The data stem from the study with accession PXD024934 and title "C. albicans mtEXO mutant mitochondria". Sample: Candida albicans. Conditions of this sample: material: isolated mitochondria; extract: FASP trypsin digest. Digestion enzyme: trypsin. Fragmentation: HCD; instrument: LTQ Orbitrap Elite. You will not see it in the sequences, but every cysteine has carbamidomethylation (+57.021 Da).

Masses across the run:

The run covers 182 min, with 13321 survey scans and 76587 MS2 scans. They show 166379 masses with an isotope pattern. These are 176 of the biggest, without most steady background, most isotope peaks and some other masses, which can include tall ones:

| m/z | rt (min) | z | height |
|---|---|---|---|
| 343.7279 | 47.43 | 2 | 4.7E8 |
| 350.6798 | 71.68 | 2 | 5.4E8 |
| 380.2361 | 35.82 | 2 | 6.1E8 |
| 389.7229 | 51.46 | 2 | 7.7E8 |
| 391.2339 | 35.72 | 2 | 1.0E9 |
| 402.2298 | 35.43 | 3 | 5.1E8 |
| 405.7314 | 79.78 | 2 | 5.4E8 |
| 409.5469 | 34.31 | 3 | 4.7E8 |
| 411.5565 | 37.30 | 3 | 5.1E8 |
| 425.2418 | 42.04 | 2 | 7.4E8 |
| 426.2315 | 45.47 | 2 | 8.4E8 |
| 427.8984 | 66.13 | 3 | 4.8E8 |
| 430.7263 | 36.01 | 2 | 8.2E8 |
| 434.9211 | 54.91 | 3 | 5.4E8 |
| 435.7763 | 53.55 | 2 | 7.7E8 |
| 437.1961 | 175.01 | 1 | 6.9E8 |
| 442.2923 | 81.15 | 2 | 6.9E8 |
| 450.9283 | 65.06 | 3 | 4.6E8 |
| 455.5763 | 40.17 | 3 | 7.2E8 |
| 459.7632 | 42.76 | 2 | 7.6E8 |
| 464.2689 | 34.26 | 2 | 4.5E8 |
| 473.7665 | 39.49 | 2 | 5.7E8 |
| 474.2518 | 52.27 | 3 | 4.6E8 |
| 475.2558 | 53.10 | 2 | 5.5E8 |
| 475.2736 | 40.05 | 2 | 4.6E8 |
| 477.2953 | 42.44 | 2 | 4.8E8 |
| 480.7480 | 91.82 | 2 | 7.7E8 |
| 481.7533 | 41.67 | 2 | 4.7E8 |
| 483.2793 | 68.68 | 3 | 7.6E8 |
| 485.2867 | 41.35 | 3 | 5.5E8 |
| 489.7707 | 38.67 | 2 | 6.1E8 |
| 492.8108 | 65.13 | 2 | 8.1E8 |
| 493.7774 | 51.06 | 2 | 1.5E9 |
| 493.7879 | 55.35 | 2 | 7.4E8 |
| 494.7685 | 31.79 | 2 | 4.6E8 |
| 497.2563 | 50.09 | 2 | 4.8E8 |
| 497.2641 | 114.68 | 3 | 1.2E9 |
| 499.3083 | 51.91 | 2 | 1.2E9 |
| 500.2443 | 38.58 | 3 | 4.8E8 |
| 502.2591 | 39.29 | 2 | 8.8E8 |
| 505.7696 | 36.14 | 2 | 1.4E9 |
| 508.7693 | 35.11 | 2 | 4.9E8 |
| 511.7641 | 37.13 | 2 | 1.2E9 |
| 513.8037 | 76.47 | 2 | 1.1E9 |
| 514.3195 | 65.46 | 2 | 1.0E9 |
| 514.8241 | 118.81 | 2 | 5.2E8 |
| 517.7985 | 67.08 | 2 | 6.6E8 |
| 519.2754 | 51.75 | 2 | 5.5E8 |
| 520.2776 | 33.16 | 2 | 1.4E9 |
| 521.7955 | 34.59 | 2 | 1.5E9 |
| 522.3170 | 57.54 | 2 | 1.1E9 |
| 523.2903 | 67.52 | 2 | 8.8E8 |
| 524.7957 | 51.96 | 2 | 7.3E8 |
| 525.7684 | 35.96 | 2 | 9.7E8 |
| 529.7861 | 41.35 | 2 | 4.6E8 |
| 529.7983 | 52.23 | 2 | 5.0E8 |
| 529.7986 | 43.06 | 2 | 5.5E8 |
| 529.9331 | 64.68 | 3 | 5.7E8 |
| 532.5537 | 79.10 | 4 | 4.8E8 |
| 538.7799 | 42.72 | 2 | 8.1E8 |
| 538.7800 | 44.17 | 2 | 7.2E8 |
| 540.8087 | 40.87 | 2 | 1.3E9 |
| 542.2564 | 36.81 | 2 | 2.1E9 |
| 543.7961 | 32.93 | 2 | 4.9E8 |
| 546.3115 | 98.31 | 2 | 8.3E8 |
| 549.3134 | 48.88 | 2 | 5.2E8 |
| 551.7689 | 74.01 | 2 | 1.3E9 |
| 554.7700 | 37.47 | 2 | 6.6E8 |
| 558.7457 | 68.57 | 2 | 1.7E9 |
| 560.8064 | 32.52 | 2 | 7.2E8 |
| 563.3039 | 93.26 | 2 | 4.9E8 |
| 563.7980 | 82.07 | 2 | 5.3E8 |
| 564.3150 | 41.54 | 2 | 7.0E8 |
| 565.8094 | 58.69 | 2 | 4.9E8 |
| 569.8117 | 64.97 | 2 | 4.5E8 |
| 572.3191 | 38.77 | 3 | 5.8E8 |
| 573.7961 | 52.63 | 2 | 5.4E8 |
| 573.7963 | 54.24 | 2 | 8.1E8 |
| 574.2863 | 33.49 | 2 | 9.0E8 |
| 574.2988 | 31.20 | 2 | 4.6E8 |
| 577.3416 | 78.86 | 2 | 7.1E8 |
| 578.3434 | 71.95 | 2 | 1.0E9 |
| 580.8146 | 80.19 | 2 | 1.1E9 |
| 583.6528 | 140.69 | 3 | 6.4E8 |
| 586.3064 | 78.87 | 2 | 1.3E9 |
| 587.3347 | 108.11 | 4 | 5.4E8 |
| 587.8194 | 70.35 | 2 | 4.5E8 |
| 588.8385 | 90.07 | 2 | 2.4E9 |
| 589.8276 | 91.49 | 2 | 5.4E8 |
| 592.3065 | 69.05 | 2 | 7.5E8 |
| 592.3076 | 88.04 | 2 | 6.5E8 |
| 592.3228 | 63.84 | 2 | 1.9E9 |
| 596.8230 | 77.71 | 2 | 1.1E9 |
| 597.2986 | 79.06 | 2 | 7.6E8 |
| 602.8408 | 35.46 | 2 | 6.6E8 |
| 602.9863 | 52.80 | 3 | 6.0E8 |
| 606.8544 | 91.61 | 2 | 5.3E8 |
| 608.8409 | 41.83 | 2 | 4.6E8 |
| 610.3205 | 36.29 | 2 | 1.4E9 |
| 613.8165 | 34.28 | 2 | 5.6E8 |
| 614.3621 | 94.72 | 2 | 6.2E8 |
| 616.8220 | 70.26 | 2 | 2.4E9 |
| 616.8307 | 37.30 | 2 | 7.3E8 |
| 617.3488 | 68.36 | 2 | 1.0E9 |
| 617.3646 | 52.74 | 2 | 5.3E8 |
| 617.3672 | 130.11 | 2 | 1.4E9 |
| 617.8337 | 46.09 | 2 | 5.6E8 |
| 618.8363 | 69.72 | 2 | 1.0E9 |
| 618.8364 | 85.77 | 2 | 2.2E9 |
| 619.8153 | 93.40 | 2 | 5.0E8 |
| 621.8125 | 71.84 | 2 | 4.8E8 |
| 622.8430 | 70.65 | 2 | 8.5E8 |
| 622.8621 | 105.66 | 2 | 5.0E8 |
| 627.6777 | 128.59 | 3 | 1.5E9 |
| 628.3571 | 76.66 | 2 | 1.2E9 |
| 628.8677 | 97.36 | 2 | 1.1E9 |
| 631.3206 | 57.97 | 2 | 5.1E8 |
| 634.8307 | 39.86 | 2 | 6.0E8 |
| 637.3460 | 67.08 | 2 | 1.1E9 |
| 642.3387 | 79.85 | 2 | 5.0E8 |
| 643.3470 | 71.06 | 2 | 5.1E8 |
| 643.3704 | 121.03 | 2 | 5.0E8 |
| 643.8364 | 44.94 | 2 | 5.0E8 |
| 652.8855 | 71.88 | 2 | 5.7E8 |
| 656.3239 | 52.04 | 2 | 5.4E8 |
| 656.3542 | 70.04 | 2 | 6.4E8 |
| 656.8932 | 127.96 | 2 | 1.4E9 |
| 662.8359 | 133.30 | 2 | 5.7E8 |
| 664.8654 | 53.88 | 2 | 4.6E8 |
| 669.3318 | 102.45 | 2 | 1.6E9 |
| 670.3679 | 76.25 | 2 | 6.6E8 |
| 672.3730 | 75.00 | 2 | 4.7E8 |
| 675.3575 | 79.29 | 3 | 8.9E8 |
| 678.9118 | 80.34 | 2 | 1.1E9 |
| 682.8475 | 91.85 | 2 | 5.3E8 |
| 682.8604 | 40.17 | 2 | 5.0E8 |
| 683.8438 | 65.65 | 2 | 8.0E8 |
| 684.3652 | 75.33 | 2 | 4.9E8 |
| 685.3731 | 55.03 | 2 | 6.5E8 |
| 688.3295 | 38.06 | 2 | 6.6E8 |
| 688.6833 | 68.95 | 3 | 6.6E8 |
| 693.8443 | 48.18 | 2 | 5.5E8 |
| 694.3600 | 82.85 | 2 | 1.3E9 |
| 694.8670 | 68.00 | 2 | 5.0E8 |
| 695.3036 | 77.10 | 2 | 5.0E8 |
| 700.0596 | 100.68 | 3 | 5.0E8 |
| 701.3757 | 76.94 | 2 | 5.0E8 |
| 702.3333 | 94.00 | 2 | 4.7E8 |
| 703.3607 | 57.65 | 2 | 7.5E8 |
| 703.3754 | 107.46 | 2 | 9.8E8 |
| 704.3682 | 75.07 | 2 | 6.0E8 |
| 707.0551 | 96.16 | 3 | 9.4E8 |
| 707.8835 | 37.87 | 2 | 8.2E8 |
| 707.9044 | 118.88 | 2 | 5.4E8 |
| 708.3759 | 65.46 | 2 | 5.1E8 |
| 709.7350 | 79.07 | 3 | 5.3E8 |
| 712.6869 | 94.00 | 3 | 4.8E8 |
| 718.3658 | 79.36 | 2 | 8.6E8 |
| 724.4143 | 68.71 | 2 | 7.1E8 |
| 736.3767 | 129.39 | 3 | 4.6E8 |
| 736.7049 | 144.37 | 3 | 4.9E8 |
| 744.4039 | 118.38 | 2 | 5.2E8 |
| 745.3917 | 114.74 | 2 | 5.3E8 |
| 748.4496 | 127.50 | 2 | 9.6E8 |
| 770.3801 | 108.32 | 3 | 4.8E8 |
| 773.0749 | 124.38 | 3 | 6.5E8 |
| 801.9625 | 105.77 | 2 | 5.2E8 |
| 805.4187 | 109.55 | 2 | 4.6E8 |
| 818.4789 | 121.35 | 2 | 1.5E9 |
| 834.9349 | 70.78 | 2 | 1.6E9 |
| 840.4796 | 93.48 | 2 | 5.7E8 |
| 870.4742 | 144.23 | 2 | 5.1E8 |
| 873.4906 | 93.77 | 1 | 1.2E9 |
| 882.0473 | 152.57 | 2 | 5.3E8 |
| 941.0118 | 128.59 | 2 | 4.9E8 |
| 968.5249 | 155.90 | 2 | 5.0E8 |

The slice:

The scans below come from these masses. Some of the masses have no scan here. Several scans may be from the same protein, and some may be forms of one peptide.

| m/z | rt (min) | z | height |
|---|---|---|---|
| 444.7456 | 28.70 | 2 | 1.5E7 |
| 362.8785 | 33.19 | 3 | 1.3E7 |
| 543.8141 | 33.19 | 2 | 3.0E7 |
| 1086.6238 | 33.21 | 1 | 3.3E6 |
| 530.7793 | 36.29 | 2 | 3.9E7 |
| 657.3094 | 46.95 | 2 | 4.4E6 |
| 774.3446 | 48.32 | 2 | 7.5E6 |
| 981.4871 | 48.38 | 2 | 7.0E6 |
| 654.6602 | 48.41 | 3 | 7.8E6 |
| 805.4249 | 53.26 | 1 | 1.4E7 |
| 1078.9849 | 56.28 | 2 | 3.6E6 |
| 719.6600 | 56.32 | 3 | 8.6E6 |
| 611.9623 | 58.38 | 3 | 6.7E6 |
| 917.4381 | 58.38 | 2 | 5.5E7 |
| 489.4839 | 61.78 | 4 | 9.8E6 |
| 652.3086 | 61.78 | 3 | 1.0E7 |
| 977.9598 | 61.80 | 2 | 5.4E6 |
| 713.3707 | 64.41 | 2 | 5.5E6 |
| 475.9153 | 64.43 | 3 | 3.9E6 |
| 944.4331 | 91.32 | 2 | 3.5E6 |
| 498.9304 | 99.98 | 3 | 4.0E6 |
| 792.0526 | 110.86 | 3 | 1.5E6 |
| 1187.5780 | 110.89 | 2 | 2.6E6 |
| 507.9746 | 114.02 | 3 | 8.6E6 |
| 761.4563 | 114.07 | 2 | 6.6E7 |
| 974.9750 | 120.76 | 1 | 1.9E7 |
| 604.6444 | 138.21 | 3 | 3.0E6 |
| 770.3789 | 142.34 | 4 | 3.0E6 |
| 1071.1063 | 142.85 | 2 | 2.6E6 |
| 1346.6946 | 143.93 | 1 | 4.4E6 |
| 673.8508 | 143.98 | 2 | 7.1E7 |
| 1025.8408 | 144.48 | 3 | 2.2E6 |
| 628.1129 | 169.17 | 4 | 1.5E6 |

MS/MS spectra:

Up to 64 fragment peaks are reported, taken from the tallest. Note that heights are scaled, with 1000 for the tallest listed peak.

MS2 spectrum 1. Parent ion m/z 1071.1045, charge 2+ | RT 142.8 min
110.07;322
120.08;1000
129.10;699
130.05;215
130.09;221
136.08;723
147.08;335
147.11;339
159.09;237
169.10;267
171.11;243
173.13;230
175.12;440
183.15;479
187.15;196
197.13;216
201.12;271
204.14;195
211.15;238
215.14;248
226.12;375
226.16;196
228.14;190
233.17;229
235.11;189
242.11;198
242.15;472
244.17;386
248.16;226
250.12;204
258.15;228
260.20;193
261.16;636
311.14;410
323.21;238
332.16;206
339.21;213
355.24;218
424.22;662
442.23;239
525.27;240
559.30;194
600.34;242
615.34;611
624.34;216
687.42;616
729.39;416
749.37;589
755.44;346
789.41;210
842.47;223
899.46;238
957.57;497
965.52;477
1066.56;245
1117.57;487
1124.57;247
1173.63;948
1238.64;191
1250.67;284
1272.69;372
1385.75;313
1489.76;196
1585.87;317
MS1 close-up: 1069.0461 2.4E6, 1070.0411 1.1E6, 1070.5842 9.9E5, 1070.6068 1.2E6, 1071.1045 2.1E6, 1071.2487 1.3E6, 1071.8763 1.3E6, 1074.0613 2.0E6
Candidate peptides:
* LPGSSLTVIVPAYINPEELK picked at isotope +1 (0.99)
Protein: Uncharacterized protein (CAALFM_CR07310WA, A0A1D8PTG3)
Peak assignments:
y1 147.11
y2 260.20
y5 615.34
y6 729.39
y7 842.47
y10 1173.63
y11 1272.69
y12 1385.75
y14 1585.87
b2 211.15
b5 442.23
b8 755.44
y1-H2O 129.10
y1-NH3 130.09
b5-H2O 424.22
a2 183.15
internal PGS 242.11
internal PAY 332.16
Imm-Y 136.08

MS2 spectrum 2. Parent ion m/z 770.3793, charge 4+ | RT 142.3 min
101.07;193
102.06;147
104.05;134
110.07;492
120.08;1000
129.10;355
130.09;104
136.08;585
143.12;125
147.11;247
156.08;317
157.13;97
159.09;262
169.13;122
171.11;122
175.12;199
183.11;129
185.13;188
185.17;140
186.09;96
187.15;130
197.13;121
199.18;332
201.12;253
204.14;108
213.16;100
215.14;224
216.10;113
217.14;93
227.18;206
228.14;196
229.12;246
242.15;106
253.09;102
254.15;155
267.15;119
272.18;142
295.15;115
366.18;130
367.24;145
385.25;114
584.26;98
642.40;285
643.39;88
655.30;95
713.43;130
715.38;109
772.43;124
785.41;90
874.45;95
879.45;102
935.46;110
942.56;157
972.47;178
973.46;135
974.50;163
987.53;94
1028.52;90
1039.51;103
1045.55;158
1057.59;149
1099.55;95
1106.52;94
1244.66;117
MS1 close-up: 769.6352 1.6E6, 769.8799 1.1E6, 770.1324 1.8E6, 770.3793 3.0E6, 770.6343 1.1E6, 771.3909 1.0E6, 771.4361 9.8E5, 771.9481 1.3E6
Candidate peptides:
* VN(deam)QIGTLTESIQAANDSYAAGWGVMVSHR picked at isotope +2 (0.25)
* VNQIGTLTESIQAAN(deam)DSYAAGWGVMVSHR picked at isotope +2 (0.10)
Protein: Enolase 1 (ENO1, P30575), if the peptide is right
Peak assignments, taking the likeliest candidate:
y1 175.12
y7 785.41
y9 1028.52
y10 1099.55
y2-NH3 295.15
Imm-Q 101.07
Imm-E 102.06
Imm-M 104.05
Imm-H 110.07
Imm-Y 136.08
Imm-W 159.09

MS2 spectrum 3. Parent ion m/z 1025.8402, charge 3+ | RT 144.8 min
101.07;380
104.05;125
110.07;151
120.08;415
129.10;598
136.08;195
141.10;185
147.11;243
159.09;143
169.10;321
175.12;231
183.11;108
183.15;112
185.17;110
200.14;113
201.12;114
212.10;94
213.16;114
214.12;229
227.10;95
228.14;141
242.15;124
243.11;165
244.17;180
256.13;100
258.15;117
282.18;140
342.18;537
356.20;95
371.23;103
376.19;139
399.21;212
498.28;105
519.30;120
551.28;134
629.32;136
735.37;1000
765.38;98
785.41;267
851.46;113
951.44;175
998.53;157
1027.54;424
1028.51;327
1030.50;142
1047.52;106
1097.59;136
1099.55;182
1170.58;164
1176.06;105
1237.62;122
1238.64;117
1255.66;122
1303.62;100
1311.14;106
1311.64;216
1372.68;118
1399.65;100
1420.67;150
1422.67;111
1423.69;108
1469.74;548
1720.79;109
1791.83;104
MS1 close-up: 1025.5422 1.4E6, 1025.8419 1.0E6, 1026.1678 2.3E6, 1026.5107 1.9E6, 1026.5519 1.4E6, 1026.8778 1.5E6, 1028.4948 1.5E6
Candidate peptides:
* VNQIGTLTESIQAANDSYAAGWGVMVSHR (0.99)
Protein: Enolase 1 (ENO1, P30575)
Peak assignments:
y1 175.12
y3 399.21
y4 498.28
y5 629.32
y7 785.41
y9 1028.51
y10 1099.55
y11 1170.58
y13 1420.67
y16 1720.79
y17 1791.83
y25++ 1311.14
b2 214.12
b3 342.18
y18-H2O++ 951.44
y27-H2O++ 1422.67
internal NQI 356.20
Imm-Q 101.07
Imm-M 104.05
Imm-H 110.07
Imm-Y 136.08
Imm-W 159.09
y25++ iso1 1311.64

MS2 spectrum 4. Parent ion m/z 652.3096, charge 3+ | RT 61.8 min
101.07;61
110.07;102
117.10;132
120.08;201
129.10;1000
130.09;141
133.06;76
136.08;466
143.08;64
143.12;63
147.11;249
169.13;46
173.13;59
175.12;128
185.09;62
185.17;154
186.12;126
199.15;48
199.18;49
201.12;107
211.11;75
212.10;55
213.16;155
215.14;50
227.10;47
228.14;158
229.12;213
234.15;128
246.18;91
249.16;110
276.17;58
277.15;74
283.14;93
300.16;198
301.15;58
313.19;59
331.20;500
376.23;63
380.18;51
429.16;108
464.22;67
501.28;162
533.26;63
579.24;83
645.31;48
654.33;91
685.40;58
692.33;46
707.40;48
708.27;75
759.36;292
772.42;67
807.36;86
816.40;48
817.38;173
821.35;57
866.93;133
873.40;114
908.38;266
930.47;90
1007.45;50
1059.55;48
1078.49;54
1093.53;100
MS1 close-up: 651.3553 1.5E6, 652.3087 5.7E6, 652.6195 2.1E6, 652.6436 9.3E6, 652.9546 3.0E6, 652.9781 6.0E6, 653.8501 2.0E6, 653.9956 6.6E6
Candidate peptides:
* DGKYDLDFKNPESDPSK (0.99)
Protein: Enolase 1 (ENO1, P30575)
Peak assignments:
y1 147.11
y2 234.15
y3 331.20
y5 533.26
y7 759.36
y7++ 380.18
y8 873.40
b3 301.15
b4 464.22
b6 692.33
b7 807.36
y1-H2O 129.10
y1-NH3 130.09
y3-H2O 313.19
b3-H2O 283.14
internal PESD 429.16
Imm-F 120.08
Imm-Y 136.08

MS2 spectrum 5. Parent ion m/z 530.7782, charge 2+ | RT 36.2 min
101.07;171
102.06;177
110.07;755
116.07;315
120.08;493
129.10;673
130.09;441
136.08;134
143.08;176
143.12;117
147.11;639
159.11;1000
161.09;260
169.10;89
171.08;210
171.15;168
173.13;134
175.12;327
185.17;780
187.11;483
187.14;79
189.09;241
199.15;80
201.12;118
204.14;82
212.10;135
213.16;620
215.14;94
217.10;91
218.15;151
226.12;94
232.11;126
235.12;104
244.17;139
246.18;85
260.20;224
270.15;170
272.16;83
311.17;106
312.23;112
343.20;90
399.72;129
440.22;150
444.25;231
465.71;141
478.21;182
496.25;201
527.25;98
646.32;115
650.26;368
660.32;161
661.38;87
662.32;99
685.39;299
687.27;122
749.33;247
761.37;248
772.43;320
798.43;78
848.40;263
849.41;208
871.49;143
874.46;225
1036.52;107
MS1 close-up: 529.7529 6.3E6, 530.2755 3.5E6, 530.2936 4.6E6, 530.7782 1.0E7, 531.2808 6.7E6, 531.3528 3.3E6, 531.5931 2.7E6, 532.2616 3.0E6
Candidate peptides:
* IVVVGDGGCGK (0.99)
Protein: Rho family GTPase (CRL1, Q5A904)
Peak assignments:
y1 147.11
y2 204.14
y5 478.21
y7 650.26
y8 749.33
y9 848.40
b2 213.16
b3 312.23
y1-H2O 129.10
y1-NH3 130.09
y2-NH3 187.11
a2 185.17

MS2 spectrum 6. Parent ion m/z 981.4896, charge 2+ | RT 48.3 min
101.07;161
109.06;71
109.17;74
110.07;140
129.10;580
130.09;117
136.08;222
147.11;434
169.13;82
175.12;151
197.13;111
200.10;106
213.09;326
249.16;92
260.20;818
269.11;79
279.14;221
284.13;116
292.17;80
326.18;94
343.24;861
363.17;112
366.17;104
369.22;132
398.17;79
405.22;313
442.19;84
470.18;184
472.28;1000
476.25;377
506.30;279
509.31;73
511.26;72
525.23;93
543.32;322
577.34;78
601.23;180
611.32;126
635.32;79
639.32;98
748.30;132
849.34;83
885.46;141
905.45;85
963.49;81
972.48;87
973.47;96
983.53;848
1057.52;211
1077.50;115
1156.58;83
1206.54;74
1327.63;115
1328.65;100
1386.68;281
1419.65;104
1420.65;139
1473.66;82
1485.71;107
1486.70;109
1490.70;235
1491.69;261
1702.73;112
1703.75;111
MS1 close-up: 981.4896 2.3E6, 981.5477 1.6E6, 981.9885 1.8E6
Candidate peptides:
* KYGQSAGNVGDEGGVAPDIK (0.99)
Protein: Enolase 1 (ENO1, P30575)
Peak assignments:
y1 147.11
y2 260.20
y4 472.28
y5 543.32
y9 885.46
y11 1057.52
y12 1156.58
y16 1485.71
b2 292.17
b6 635.32
b9 905.45
b11 1077.50
b12 1206.54
b15 1419.65
b16 1490.70
y1-H2O 129.10
y1-NH3 130.09
b16-NH3 1473.66
parent-H2O++ 972.48
internal APD 284.13
internal PDI 326.18
Imm-Q 101.07
Imm-Y 136.08
b15 iso1 1420.65
b16 iso1 1491.69

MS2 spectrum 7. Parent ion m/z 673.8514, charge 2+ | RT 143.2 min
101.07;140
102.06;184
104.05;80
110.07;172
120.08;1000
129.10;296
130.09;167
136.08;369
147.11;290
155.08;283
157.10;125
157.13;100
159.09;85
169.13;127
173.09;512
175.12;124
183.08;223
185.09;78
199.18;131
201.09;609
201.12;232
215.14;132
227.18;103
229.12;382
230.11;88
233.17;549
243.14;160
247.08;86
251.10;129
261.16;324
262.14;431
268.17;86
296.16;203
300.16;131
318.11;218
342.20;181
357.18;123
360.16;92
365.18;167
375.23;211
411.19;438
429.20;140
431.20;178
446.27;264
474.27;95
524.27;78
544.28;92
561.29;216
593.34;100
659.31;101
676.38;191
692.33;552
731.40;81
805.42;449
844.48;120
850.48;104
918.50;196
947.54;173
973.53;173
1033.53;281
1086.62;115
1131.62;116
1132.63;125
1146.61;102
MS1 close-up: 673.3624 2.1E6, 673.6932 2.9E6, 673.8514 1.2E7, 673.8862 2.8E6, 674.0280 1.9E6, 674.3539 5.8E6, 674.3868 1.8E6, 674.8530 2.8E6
Candidate peptides:
* EALDLIMDAIDK (0.99)
Protein: Enolase 1 (ENO1, P30575)
Peak assignments:
y1 147.11
y2 262.14
y3 375.23
y4 446.27
y5 561.29
y6 692.33
y7 805.42
y8 918.50
y9 1033.53
y10 1146.61
b2 201.09
b4 429.20
y1-H2O 129.10
y1-NH3 130.09
b2-H2O 183.08
b3-H2O 296.16
b4-H2O 411.19
b5-H2O 524.27
a1 102.06
a2 173.09
internal LI-CO 199.18
internal LD-CO 201.12
internal LI 227.18
internal LD 229.12
internal MD 247.08
internal ALD 300.16
internal MDA 318.11
internal LDL 342.20
internal IMD 360.16
internal IMDA 431.20
Imm-M 104.05

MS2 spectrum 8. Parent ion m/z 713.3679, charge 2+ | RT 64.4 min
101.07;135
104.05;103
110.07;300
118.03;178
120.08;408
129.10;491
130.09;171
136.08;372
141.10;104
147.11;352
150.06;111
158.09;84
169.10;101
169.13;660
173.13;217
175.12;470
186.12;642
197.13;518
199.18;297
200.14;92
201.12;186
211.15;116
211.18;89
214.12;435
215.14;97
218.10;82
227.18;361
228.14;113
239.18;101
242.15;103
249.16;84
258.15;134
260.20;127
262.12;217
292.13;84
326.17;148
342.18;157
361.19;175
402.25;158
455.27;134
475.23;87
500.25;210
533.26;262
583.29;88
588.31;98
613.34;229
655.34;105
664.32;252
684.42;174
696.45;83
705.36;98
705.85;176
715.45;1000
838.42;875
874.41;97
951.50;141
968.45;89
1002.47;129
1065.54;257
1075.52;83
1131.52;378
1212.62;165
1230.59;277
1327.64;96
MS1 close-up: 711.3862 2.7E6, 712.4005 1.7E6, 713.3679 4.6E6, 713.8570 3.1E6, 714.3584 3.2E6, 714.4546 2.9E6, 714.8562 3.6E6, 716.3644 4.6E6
Candidate peptides:
* NVFNLPSHDQVR (0.99)
Protein: Uncharacterized protein (CAALFM_CR07310WA, A0A1D8PTG3)
Peak assignments:
y1 175.12
y3 402.25
y7 838.42
y8 951.50
y9 1065.54
y10 1212.62
b2 214.12
b3 361.19
b4 475.23
b5 588.31
y1-NH3 158.09
y4-NH3 500.25
a2 186.12
Imm-Q 101.07
Imm-H 110.07
Imm-F 120.08
Further peaks fit a co-eluting peptide: VPVEQNRPEDLM, 2+, precursor 713.86. Ions: y1 150.06, b2 197.13, y7 874.41, y8 1002.47, y9 1131.52, y10 1230.59, y11 1327.64

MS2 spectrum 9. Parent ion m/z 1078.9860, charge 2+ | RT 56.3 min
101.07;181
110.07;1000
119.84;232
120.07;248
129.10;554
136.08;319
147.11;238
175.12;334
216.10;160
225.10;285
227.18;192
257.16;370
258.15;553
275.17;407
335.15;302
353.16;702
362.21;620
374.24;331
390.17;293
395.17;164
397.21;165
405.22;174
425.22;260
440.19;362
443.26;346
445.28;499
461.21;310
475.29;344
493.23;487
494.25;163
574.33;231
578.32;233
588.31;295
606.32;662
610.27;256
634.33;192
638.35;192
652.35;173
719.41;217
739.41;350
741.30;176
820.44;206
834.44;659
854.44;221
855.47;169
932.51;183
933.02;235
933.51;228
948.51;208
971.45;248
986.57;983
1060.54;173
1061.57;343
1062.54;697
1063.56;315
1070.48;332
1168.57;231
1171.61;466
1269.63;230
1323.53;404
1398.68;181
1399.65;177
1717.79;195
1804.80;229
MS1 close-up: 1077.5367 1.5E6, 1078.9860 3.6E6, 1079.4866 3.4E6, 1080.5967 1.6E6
Candidate peptides:
* SQHSSTMETGYNPYEAVQK (0.99)
Protein: Rho family GTPase (CRL1, Q5A904)
Peak assignments:
y1 147.11
y2 275.17
y3 374.24
y4 445.28
y5 574.33
y7 834.44
y10 1168.57
y11 1269.63
y12 1398.68
y15 1717.79
y16 1804.80
y17++ 971.45
b2 216.10
b3 353.16
b4 440.19
b12 1323.53
y1-H2O 129.10
y2-H2O 257.16
y2-NH3 258.15
b3-H2O 335.15
b6-H2O 610.27
b7-H2O 741.30
parent-NH3++ 1070.48
internal PYE 390.17
internal PYEA 461.21
Imm-Q 101.07
Imm-H 110.07
Imm-Y 136.08

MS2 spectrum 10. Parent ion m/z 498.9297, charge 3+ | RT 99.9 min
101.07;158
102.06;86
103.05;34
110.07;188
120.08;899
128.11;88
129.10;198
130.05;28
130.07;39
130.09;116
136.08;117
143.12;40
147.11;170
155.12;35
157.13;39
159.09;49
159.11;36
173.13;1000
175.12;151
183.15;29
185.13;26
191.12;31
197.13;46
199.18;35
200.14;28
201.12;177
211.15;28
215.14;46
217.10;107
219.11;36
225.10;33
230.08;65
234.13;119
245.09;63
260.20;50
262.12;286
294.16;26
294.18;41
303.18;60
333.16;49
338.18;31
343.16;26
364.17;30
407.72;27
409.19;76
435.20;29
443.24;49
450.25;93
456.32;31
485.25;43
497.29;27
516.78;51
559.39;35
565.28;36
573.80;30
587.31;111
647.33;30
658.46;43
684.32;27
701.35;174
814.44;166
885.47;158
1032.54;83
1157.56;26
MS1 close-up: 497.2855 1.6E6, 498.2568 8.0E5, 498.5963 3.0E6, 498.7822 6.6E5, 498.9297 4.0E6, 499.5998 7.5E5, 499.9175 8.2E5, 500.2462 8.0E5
Candidate peptides:
* TVFNFALNHFQR picked at isotope +1 (0.99)
Protein: Rho family GTPase (CRL1, Q5A904)
Peak assignments:
y1 175.12
y2 303.18
y3 450.25
y4 587.31
y4++ 294.16
y5 701.35
y6 814.44
y6++ 407.72
y7 885.47
y7++ 443.24
y8 1032.54
y8++ 516.78
y9++ 573.80
y10++ 647.33
b2 201.12
y5-NH3 684.32
y9-NH3++ 565.28
a2 173.13
internal AL-CO 157.13
internal AL 185.13
internal FA-CO 191.12
internal FA 219.11
internal FN-CO 234.13
internal FN 262.12
internal NFA 333.16
internal FNF 409.19
Imm-Q 101.07
Imm-H 110.07
Imm-F 120.08

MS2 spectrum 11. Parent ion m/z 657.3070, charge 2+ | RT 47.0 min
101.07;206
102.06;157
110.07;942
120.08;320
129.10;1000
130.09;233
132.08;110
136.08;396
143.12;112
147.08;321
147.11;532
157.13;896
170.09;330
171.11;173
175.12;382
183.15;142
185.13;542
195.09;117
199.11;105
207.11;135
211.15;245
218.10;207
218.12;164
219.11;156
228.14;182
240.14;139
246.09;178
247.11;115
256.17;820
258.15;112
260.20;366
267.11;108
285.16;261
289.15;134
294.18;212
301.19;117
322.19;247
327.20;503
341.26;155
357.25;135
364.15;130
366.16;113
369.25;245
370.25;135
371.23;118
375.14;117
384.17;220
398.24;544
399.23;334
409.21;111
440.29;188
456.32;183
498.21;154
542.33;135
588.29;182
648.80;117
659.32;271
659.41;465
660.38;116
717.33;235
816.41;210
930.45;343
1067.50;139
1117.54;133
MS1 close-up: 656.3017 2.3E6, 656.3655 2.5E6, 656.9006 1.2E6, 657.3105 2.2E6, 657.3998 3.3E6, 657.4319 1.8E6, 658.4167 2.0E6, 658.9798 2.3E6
Candidate peptides: none found

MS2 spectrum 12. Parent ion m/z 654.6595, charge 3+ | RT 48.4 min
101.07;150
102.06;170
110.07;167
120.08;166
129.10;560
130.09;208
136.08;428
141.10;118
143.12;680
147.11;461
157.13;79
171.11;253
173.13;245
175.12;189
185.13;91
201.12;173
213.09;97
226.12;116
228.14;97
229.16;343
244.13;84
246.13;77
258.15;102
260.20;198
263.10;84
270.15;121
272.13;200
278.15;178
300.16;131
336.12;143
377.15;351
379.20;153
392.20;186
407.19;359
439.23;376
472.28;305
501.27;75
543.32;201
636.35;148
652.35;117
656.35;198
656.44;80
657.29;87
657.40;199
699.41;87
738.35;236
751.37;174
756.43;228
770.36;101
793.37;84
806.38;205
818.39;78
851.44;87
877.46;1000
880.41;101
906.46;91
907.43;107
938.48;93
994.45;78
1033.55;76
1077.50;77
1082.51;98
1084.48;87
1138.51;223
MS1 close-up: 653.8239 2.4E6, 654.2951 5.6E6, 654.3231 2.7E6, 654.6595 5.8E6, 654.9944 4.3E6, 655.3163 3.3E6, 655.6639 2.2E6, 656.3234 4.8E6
Same neutral mass as scan 6, at another charge and at about the same time. Shared peaks include that scan's b11, y1, y2, y4 and y5.
Candidate peptides:
* KYGQSAGNVGDEGGVAPDIK (0.90)
Protein: Enolase 1 (ENO1, P30575)
Peak assignments:
y1 147.11
y2 260.20
y4 472.28
y5 543.32
y7 699.41
y8 756.43
b8 806.38
b11 1077.50
y1-H2O 129.10
y1-NH3 130.09
Imm-Q 101.07
Imm-E 102.06
Imm-Y 136.08
Further peaks fit a co-eluting peptide: GIGSNEDGSITMK, 2+, precursor 654.81. Ions: b2 171.11, b3 228.14, y2 278.15, y3 379.20, y7 751.37, y8 880.41, y9 994.45, y11 1138.51

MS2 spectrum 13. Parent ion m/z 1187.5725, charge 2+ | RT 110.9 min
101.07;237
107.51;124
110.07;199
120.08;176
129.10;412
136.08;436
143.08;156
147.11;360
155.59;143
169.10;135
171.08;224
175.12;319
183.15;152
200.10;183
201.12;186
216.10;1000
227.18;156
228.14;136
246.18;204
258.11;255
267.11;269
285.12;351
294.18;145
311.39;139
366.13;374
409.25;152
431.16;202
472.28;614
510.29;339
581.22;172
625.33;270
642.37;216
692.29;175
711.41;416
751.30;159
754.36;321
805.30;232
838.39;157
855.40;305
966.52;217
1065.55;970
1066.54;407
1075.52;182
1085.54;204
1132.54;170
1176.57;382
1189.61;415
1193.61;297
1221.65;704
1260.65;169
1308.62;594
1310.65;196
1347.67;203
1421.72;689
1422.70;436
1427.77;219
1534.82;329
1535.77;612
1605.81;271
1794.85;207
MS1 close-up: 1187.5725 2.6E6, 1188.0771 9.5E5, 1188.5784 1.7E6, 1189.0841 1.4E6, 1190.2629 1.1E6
Candidate peptides:
* NTSYDSTALLDQPLTEDTYVK (0.99)
Protein: Rho family GTPase (CRL1, Q5A904)
Peak assignments:
y1 147.11
y2 246.18
y3 409.25
y4 510.29
y5 625.33
y6 754.36
y7 855.40
y9 1065.55
y10 1193.61
y11 1308.62
y12 1421.72
y13 1534.82
y14 1605.81
b2 216.10
b5 581.22
y1-H2O 129.10
y7-NH3 838.39
y10-NH3 1176.57
b3-H2O 285.12
b7-H2O 751.30
internal LL 227.18
internal SYD 366.13
Imm-Q 101.07
Imm-Y 136.08

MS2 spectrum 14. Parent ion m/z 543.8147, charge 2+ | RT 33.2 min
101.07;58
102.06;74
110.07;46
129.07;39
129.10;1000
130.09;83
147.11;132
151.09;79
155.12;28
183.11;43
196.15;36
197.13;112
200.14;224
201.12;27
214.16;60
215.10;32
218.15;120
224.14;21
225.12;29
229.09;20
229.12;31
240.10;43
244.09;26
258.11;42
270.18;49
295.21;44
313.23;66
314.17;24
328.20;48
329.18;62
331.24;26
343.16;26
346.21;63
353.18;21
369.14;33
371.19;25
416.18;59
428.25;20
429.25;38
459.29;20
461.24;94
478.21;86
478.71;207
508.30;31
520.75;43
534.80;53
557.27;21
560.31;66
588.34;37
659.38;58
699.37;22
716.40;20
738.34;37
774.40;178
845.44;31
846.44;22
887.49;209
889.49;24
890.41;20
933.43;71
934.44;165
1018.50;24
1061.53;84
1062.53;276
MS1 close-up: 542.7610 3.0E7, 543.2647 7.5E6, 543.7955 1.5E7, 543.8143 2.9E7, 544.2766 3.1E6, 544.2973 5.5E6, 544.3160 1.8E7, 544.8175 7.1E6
Candidate peptides:
* AKIDVVDQAK (0.99)
Protein: Enolase 1 (ENO1, P30575)
Peak assignments:
y1 147.11
y2 218.15
y3 346.21
y4 461.24
y5 560.31
y6 659.38
y7 774.40
y8 887.49
y9++ 508.30
b2 200.14
b3 313.23
b4 428.25
y1-H2O 129.10
y1-NH3 130.09
y2-NH3 201.12
y3-NH3 329.18
b2-NH3 183.11
b3-H2O 295.21
internal DVV 314.17
internal VDQ 343.16
Imm-Q 101.07
Further peaks fit a co-eluting peptide: QLEQEQLAK, 2+, precursor 543.80. Ions: y3 331.24, b3 371.19, y4 459.29, y5 588.34, y6 716.40, y7 845.44

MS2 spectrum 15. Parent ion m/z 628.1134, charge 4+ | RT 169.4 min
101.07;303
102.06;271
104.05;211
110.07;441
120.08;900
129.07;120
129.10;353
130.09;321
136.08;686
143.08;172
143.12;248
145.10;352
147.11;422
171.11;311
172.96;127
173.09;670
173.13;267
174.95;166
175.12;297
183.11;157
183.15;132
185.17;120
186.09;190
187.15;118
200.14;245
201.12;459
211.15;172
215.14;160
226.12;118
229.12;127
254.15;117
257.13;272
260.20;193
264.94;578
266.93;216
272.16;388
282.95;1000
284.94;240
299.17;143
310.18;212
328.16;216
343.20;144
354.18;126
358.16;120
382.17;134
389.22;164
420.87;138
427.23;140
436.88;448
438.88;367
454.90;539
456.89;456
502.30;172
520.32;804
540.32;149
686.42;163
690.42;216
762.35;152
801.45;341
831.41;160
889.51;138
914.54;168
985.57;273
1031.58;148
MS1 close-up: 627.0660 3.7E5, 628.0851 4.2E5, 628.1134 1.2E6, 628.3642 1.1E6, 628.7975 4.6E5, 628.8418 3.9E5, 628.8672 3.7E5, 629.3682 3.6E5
Candidate peptides:
* LGANAILGVSLAAANAAAAAQGIPLYK (0.90)
Protein: Enolase 1 (ENO1, P30575)
Peak assignments:
y1 147.11
y2 310.18
y4 520.32
y6 690.42
y8 889.51
y10 1031.58
y21++ 985.57
b2 171.11
b5 427.23
b6 540.32
y1-H2O 129.10
y1-NH3 130.09
y4-H2O 502.30
y7-NH3 801.45
a2 143.12
internal SLA-H2O 254.15
internal ANA 257.13
internal SLA 272.16
internal NAI 299.17
internal AAAN 328.16
internal SLAA 343.20
Imm-Q 101.07
Imm-Y 136.08

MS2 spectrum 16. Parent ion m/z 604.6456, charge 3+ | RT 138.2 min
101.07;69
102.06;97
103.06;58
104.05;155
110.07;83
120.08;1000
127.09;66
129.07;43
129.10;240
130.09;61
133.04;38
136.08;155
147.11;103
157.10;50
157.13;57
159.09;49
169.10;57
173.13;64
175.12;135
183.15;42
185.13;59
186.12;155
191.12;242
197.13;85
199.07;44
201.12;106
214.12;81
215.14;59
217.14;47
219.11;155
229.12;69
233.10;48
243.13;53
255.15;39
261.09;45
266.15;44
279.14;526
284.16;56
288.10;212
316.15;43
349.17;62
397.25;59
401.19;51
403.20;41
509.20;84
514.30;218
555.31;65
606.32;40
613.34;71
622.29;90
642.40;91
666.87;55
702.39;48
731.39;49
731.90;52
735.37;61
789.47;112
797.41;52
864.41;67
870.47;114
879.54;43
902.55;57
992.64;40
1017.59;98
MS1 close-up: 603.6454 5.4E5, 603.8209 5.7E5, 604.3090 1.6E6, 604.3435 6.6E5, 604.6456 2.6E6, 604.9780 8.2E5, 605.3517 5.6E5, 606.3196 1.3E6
Candidate peptides:
* FAMEDSLDLFKPLER picked at isotope +1 (0.99)
Protein: Uncharacterized protein (CAALFM_CR07310WA, A0A1D8PTG3)
Peak assignments:
y1 175.12
y4 514.30
y5 642.40
y6 789.47
y7 902.55
y8 1017.59
y11++ 666.87
y12++ 731.39
b2 219.11
a2 191.12
internal DSL 316.15
Imm-E 102.06
Imm-M 104.05
Imm-F 120.08
y12++ iso1 731.90

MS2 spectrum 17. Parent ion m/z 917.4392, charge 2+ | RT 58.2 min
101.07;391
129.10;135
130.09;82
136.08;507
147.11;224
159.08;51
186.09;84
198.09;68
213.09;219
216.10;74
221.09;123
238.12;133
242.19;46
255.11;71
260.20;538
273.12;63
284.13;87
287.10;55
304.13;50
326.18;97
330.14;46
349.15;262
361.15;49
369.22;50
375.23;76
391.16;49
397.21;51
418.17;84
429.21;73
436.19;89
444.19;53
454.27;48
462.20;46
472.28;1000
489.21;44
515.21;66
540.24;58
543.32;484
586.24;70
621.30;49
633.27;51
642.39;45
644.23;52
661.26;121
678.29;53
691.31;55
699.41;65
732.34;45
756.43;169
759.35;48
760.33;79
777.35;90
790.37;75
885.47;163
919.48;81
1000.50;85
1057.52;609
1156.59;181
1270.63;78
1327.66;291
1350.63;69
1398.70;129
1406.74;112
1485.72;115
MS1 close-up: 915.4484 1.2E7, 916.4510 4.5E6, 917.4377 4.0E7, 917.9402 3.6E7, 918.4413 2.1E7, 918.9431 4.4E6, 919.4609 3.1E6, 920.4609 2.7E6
Against scan 12, this peptide measures about 128.09 Da lighter. Recurring here: scan 12's y1, y2, y4, y5, y7 and y8. Moved by the same mass: scan 12's b8 to 678.29 (b7 here).
Candidate peptides:
* YGQSAGNVGDEGGVAPDIK (0.99)
Protein: Enolase 1 (ENO1, P30575)
Peak assignments:
y1 147.11
y2 260.20
y3 375.23
y4 472.28
y5 543.32
y6 642.39
y7 699.41
y8 756.43
y9 885.47
y10 1000.50
y11 1057.52
y12 1156.59
y13 1270.63
y14 1327.66
y15 1398.70
y16 1485.72
b2 221.09
b3 349.15
b4 436.19
b7 678.29
b8 777.35
y1-H2O 129.10
y1-NH3 130.09
y2-H2O 242.19
y4-H2O 454.27
b4-H2O 418.17
b5-H2O 489.21
b7-NH3 661.26
b8-NH3 760.33
internal SA 159.08
internal GQ 186.09
internal QS-H2O 198.09
internal PD 213.09
internal QS 216.10
internal GQS-H2O 255.11
internal GQS 273.12
internal APD 284.13
internal SAGN 330.14
internal APDI 397.21
Imm-Q 101.07
Imm-Y 136.08

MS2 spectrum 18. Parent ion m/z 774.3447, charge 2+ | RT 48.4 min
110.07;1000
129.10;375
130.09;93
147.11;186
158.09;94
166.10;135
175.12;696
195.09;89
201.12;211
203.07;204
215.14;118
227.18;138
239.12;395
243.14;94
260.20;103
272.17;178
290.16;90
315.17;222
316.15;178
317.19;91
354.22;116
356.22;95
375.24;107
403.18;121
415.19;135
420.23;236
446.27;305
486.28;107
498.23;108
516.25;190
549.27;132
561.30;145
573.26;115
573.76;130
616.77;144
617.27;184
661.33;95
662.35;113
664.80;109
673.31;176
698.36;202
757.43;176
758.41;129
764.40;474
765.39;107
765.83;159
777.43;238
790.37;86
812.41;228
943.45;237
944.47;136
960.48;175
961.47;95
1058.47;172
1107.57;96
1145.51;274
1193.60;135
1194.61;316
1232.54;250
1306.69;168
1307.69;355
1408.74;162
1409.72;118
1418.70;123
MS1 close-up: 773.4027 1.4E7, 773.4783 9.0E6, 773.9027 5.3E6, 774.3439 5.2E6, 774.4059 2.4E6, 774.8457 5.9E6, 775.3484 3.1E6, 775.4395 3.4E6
Candidate peptides:
* SDLSSDMNHDASIR (0.99)
Protein: Rho family GTPase (CRL1, Q5A904)
Peak assignments:
y1 175.12
y3 375.24
y4 446.27
y5 561.30
y6 698.36
y7 812.41
y8 943.45
y9 1058.47
y10 1145.51
y10++ 573.26
y11 1232.54
y11++ 616.77
y12++ 673.31
b2 203.07
b3 316.15
b4 403.18
y1-NH3 158.09
y12-NH3++ 664.80
parent-NH3++ 765.83
internal LS 201.12
Imm-H 110.07
y10++ iso1 573.76
y11++ iso1 617.27

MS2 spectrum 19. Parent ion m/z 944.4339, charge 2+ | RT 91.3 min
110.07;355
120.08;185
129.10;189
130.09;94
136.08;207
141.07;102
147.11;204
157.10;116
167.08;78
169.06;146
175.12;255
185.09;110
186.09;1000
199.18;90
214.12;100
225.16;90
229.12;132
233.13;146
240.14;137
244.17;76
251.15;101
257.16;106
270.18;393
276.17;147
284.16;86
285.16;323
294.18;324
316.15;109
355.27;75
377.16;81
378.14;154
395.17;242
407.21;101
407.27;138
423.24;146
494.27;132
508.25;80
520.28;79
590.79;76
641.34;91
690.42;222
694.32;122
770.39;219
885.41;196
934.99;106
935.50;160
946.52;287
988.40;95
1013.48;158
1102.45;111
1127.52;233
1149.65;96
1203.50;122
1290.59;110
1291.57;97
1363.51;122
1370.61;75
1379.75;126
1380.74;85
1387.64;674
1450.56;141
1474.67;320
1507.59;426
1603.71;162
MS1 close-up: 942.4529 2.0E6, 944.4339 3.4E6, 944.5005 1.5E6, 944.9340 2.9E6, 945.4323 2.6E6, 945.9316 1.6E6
Candidate peptides:
* ANVESPYNQDEFAFTR (0.99)
Protein: Rho family GTPase (CRL1, Q5A904)
Peak assignments:
y1 175.12
y2 276.17
y3 423.24
y4 494.27
y5 641.34
y6 770.39
y7 885.41
y8 1013.48
y9 1127.52
y10 1290.59
y11 1387.64
y11++ 694.32
y12 1474.67
y13 1603.71
b2 186.09
b3 285.16
y11-NH3 1370.61
b2-NH3 169.06
a3 257.16
internal SP-CO 157.10
internal SP-H2O 167.08
internal SP 185.09
internal NV 214.12
internal VE 229.12
internal VES 316.15
Imm-F 120.08
Imm-Y 136.08
Further peaks fit a co-eluting peptide: QEHLTEGSTLTPSVIFK, 2+, precursor 944.00. Ions: y1 147.11, y2 294.18, b3 395.17, y3 407.27, b4 508.25, y6 690.42, y13 1379.75

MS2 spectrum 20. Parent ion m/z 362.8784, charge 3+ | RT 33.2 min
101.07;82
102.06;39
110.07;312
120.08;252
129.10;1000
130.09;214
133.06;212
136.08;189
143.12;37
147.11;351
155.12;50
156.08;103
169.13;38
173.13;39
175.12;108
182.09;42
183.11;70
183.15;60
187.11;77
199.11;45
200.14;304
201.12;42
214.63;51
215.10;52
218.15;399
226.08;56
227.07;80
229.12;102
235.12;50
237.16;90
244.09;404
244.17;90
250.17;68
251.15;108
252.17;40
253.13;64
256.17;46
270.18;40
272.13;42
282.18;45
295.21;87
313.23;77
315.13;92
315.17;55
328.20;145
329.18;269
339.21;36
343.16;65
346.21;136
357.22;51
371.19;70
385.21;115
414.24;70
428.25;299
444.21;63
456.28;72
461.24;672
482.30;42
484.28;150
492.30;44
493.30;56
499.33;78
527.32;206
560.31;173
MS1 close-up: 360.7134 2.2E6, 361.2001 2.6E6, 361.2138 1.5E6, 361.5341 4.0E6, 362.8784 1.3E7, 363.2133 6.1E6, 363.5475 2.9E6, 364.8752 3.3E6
The same neutral mass as scan 14, in a different charge state and at about the same time. The peaks in common include that scan's b2, b3, b4, y1, y2, y3, y4 and y5.
Candidate peptides:
* AKIDVVDQAK (0.99)
Protein: Enolase 1 (ENO1, P30575)
Peak assignments:
y1 147.11
y2 218.15
y3 346.21
y4 461.24
y5 560.31
b2 200.14
b3 313.23
b4 428.25
b4++ 214.63
b5 527.32
y1-H2O 129.10
y1-NH3 130.09
y2-NH3 201.12
y3-H2O 328.20
y3-NH3 329.18
y4-NH3 444.21
b2-NH3 183.11
b3-H2O 295.21
a5 499.33
internal DQA 315.13
internal VDQ 343.16
internal KID 357.22
internal KIDV 456.28
Imm-Q 101.07

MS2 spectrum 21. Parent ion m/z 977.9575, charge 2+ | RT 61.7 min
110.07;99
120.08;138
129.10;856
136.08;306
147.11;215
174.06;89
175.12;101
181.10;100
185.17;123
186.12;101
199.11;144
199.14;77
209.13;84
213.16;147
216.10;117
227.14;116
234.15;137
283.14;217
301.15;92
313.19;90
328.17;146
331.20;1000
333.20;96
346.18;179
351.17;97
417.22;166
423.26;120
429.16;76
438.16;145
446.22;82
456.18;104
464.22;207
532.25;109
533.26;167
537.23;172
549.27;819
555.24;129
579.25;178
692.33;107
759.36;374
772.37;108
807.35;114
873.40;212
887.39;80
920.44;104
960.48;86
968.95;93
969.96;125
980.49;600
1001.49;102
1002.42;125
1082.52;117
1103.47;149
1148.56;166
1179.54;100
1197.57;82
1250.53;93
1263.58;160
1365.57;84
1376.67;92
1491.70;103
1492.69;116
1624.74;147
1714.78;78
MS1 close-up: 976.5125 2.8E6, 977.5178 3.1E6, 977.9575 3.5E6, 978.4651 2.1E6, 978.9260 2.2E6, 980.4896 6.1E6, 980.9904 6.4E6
The same neutral mass as scan 4, in a different charge state and at about the same time. Shared peaks include scan 4's b6, b7, y1, y2, y3, y5, y7 and y8.
Candidate peptides:
* DGKYDLDFKNPESDPSK (0.99)
Protein: Enolase 1 (ENO1, P30575)
Peak assignments:
y1 147.11
y2 234.15
y3 331.20
y5 533.26
y7 759.36
y8 873.40
y9 1001.49
y10 1148.56
y11 1263.58
y12 1376.67
y13 1491.70
y16++ 920.44
b3 301.15
b4 464.22
b5 579.25
b6 692.33
b7 807.35
b9 1082.52
b14 1624.74
y1-H2O 129.10
y3-H2O 313.19
b3-H2O 283.14
b10-NH3 1179.54
parent-H2O++ 968.95
internal GK 186.12
internal PESD 429.16
Imm-F 120.08
Imm-Y 136.08

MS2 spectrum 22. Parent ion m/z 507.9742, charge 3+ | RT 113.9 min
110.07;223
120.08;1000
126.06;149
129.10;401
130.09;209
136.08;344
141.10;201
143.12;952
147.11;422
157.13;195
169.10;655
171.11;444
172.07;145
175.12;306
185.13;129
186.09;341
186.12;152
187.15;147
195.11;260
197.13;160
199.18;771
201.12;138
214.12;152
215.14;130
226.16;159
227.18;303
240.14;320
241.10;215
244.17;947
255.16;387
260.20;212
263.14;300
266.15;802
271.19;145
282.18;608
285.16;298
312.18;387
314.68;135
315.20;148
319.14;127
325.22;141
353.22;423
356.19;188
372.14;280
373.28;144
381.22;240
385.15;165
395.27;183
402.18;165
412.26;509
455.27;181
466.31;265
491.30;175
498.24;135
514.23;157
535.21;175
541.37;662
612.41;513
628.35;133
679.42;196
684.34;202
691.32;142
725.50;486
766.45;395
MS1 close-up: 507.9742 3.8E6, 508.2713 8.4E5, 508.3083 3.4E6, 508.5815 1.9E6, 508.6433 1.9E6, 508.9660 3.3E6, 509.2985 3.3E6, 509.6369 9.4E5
Candidate peptides:
* AVANVNDIIAPALIK (0.99)
Protein: Enolase 1 (ENO1, P30575)
Peak assignments:
y1 147.11
y2 260.20
y3 373.28
y3++ 187.15
y5 541.37
y5++ 271.19
y6 612.41
y7 725.50
b2 171.11
b4 356.19
b5 455.27
b7 684.34
y1-H2O 129.10
y1-NH3 130.09
a2 143.12
internal APA 240.14
internal IAP 282.18
internal VAN 285.16
internal IAPA 353.22
internal IIAP 395.27

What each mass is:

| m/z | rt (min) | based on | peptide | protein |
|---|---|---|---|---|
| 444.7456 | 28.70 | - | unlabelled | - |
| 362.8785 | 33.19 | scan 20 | AKIDVVDQAK | ENO1 |
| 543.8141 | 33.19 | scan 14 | AKIDVVDQAK | ENO1 |
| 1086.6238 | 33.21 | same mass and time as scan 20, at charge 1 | AKIDVVDQAK | ENO1 |
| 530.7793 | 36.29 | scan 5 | IVVVGDGGCGK | CRL1 |
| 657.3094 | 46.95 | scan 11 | unlabelled | - |
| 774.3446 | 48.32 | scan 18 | SDLSSDMNHDASIR | CRL1 |
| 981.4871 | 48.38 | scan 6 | KYGQSAGNVGDEGGVAPDIK | ENO1 |
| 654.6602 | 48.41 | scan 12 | KYGQSAGNVGDEGGVAPDIK | ENO1 |
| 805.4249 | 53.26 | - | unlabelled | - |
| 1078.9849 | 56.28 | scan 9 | SQHSSTMETGYNPYEAVQK | CRL1 |
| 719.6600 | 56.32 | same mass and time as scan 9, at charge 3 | SQHSSTMETGYNPYEAVQK | CRL1 |
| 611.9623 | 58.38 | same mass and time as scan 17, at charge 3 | YGQSAGNVGDEGGVAPDIK | ENO1 |
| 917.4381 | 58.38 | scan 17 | YGQSAGNVGDEGGVAPDIK | ENO1 |
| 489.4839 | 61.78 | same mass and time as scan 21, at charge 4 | DGKYDLDFKNPESDPSK | ENO1 |
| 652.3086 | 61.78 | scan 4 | DGKYDLDFKNPESDPSK | ENO1 |
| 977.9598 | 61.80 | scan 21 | DGKYDLDFKNPESDPSK | ENO1 |
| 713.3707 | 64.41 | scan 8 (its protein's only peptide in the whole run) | NVFNLPSHDQVR | Uncharacterized protein (A0A1D8PTG3) (rests on one peptide) |
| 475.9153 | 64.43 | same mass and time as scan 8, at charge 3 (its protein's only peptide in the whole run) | NVFNLPSHDQVR | Uncharacterized protein (A0A1D8PTG3) (rests on one peptide) |
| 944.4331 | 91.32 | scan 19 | ANVESPYNQDEFAFTR | CRL1 |
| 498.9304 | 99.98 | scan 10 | TVFNFALNHFQR picked at isotope +1 | CRL1 |
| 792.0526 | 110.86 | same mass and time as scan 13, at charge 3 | NTSYDSTALLDQPLTEDTYVK | CRL1 |
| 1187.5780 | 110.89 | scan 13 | NTSYDSTALLDQPLTEDTYVK | CRL1 |
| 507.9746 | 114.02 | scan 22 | AVANVNDIIAPALIK | ENO1 |
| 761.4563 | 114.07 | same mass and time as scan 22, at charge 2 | AVANVNDIIAPALIK | ENO1 |
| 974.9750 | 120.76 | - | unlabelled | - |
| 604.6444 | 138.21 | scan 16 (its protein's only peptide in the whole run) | FAMEDSLDLFKPLER picked at isotope +1 | Uncharacterized protein (A0A1D8PTG3) (rests on one peptide) |
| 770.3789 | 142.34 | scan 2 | VN(deam)QIGTLTESIQAANDSYAAGWGVMVSHR picked at isotope +2 (only a guess) | ENO1, if the peptide is right |
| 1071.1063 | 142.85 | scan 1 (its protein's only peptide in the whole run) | LPGSSLTVIVPAYINPEELK picked at isotope +1 | Uncharacterized protein (A0A1D8PTG3) (rests on one peptide) |
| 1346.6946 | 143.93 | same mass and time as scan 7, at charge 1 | EALDLIMDAIDK | ENO1 |
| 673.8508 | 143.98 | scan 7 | EALDLIMDAIDK | ENO1 |
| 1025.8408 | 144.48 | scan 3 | VNQIGTLTESIQAANDSYAAGWGVMVSHR | ENO1 |
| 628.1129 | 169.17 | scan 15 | LGANAILGVSLAAANAAAAAQGIPLYK | ENO1 |

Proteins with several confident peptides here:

- Scans 1, 8 and 16: 3 peptides of Uncharacterized protein (CAALFM_CR07310WA, A0A1D8PTG3). These scans cover residues 394-408, 429-440 and 487-506 of its 631 residues.
- Scans 3, 4, 6, 7, 12, 14, 15, 17, 20, 21 and 22: 8 peptides of Enolase 1 (ENO1, P30575). These scans cover residues 66-90, 107-133, 202-221, 225-236, 257-273 and 350-378 of its 440 residues. Scan 2 may belong here too.
- Scans 5, 9, 10, 13, 18 and 19: 6 peptides of Rho family GTPase (CRL1, Q5A904). These scans cover residues 18-36, 78-88, 190-203, 226-237, 290-310 and 320-335 of its 346 residues.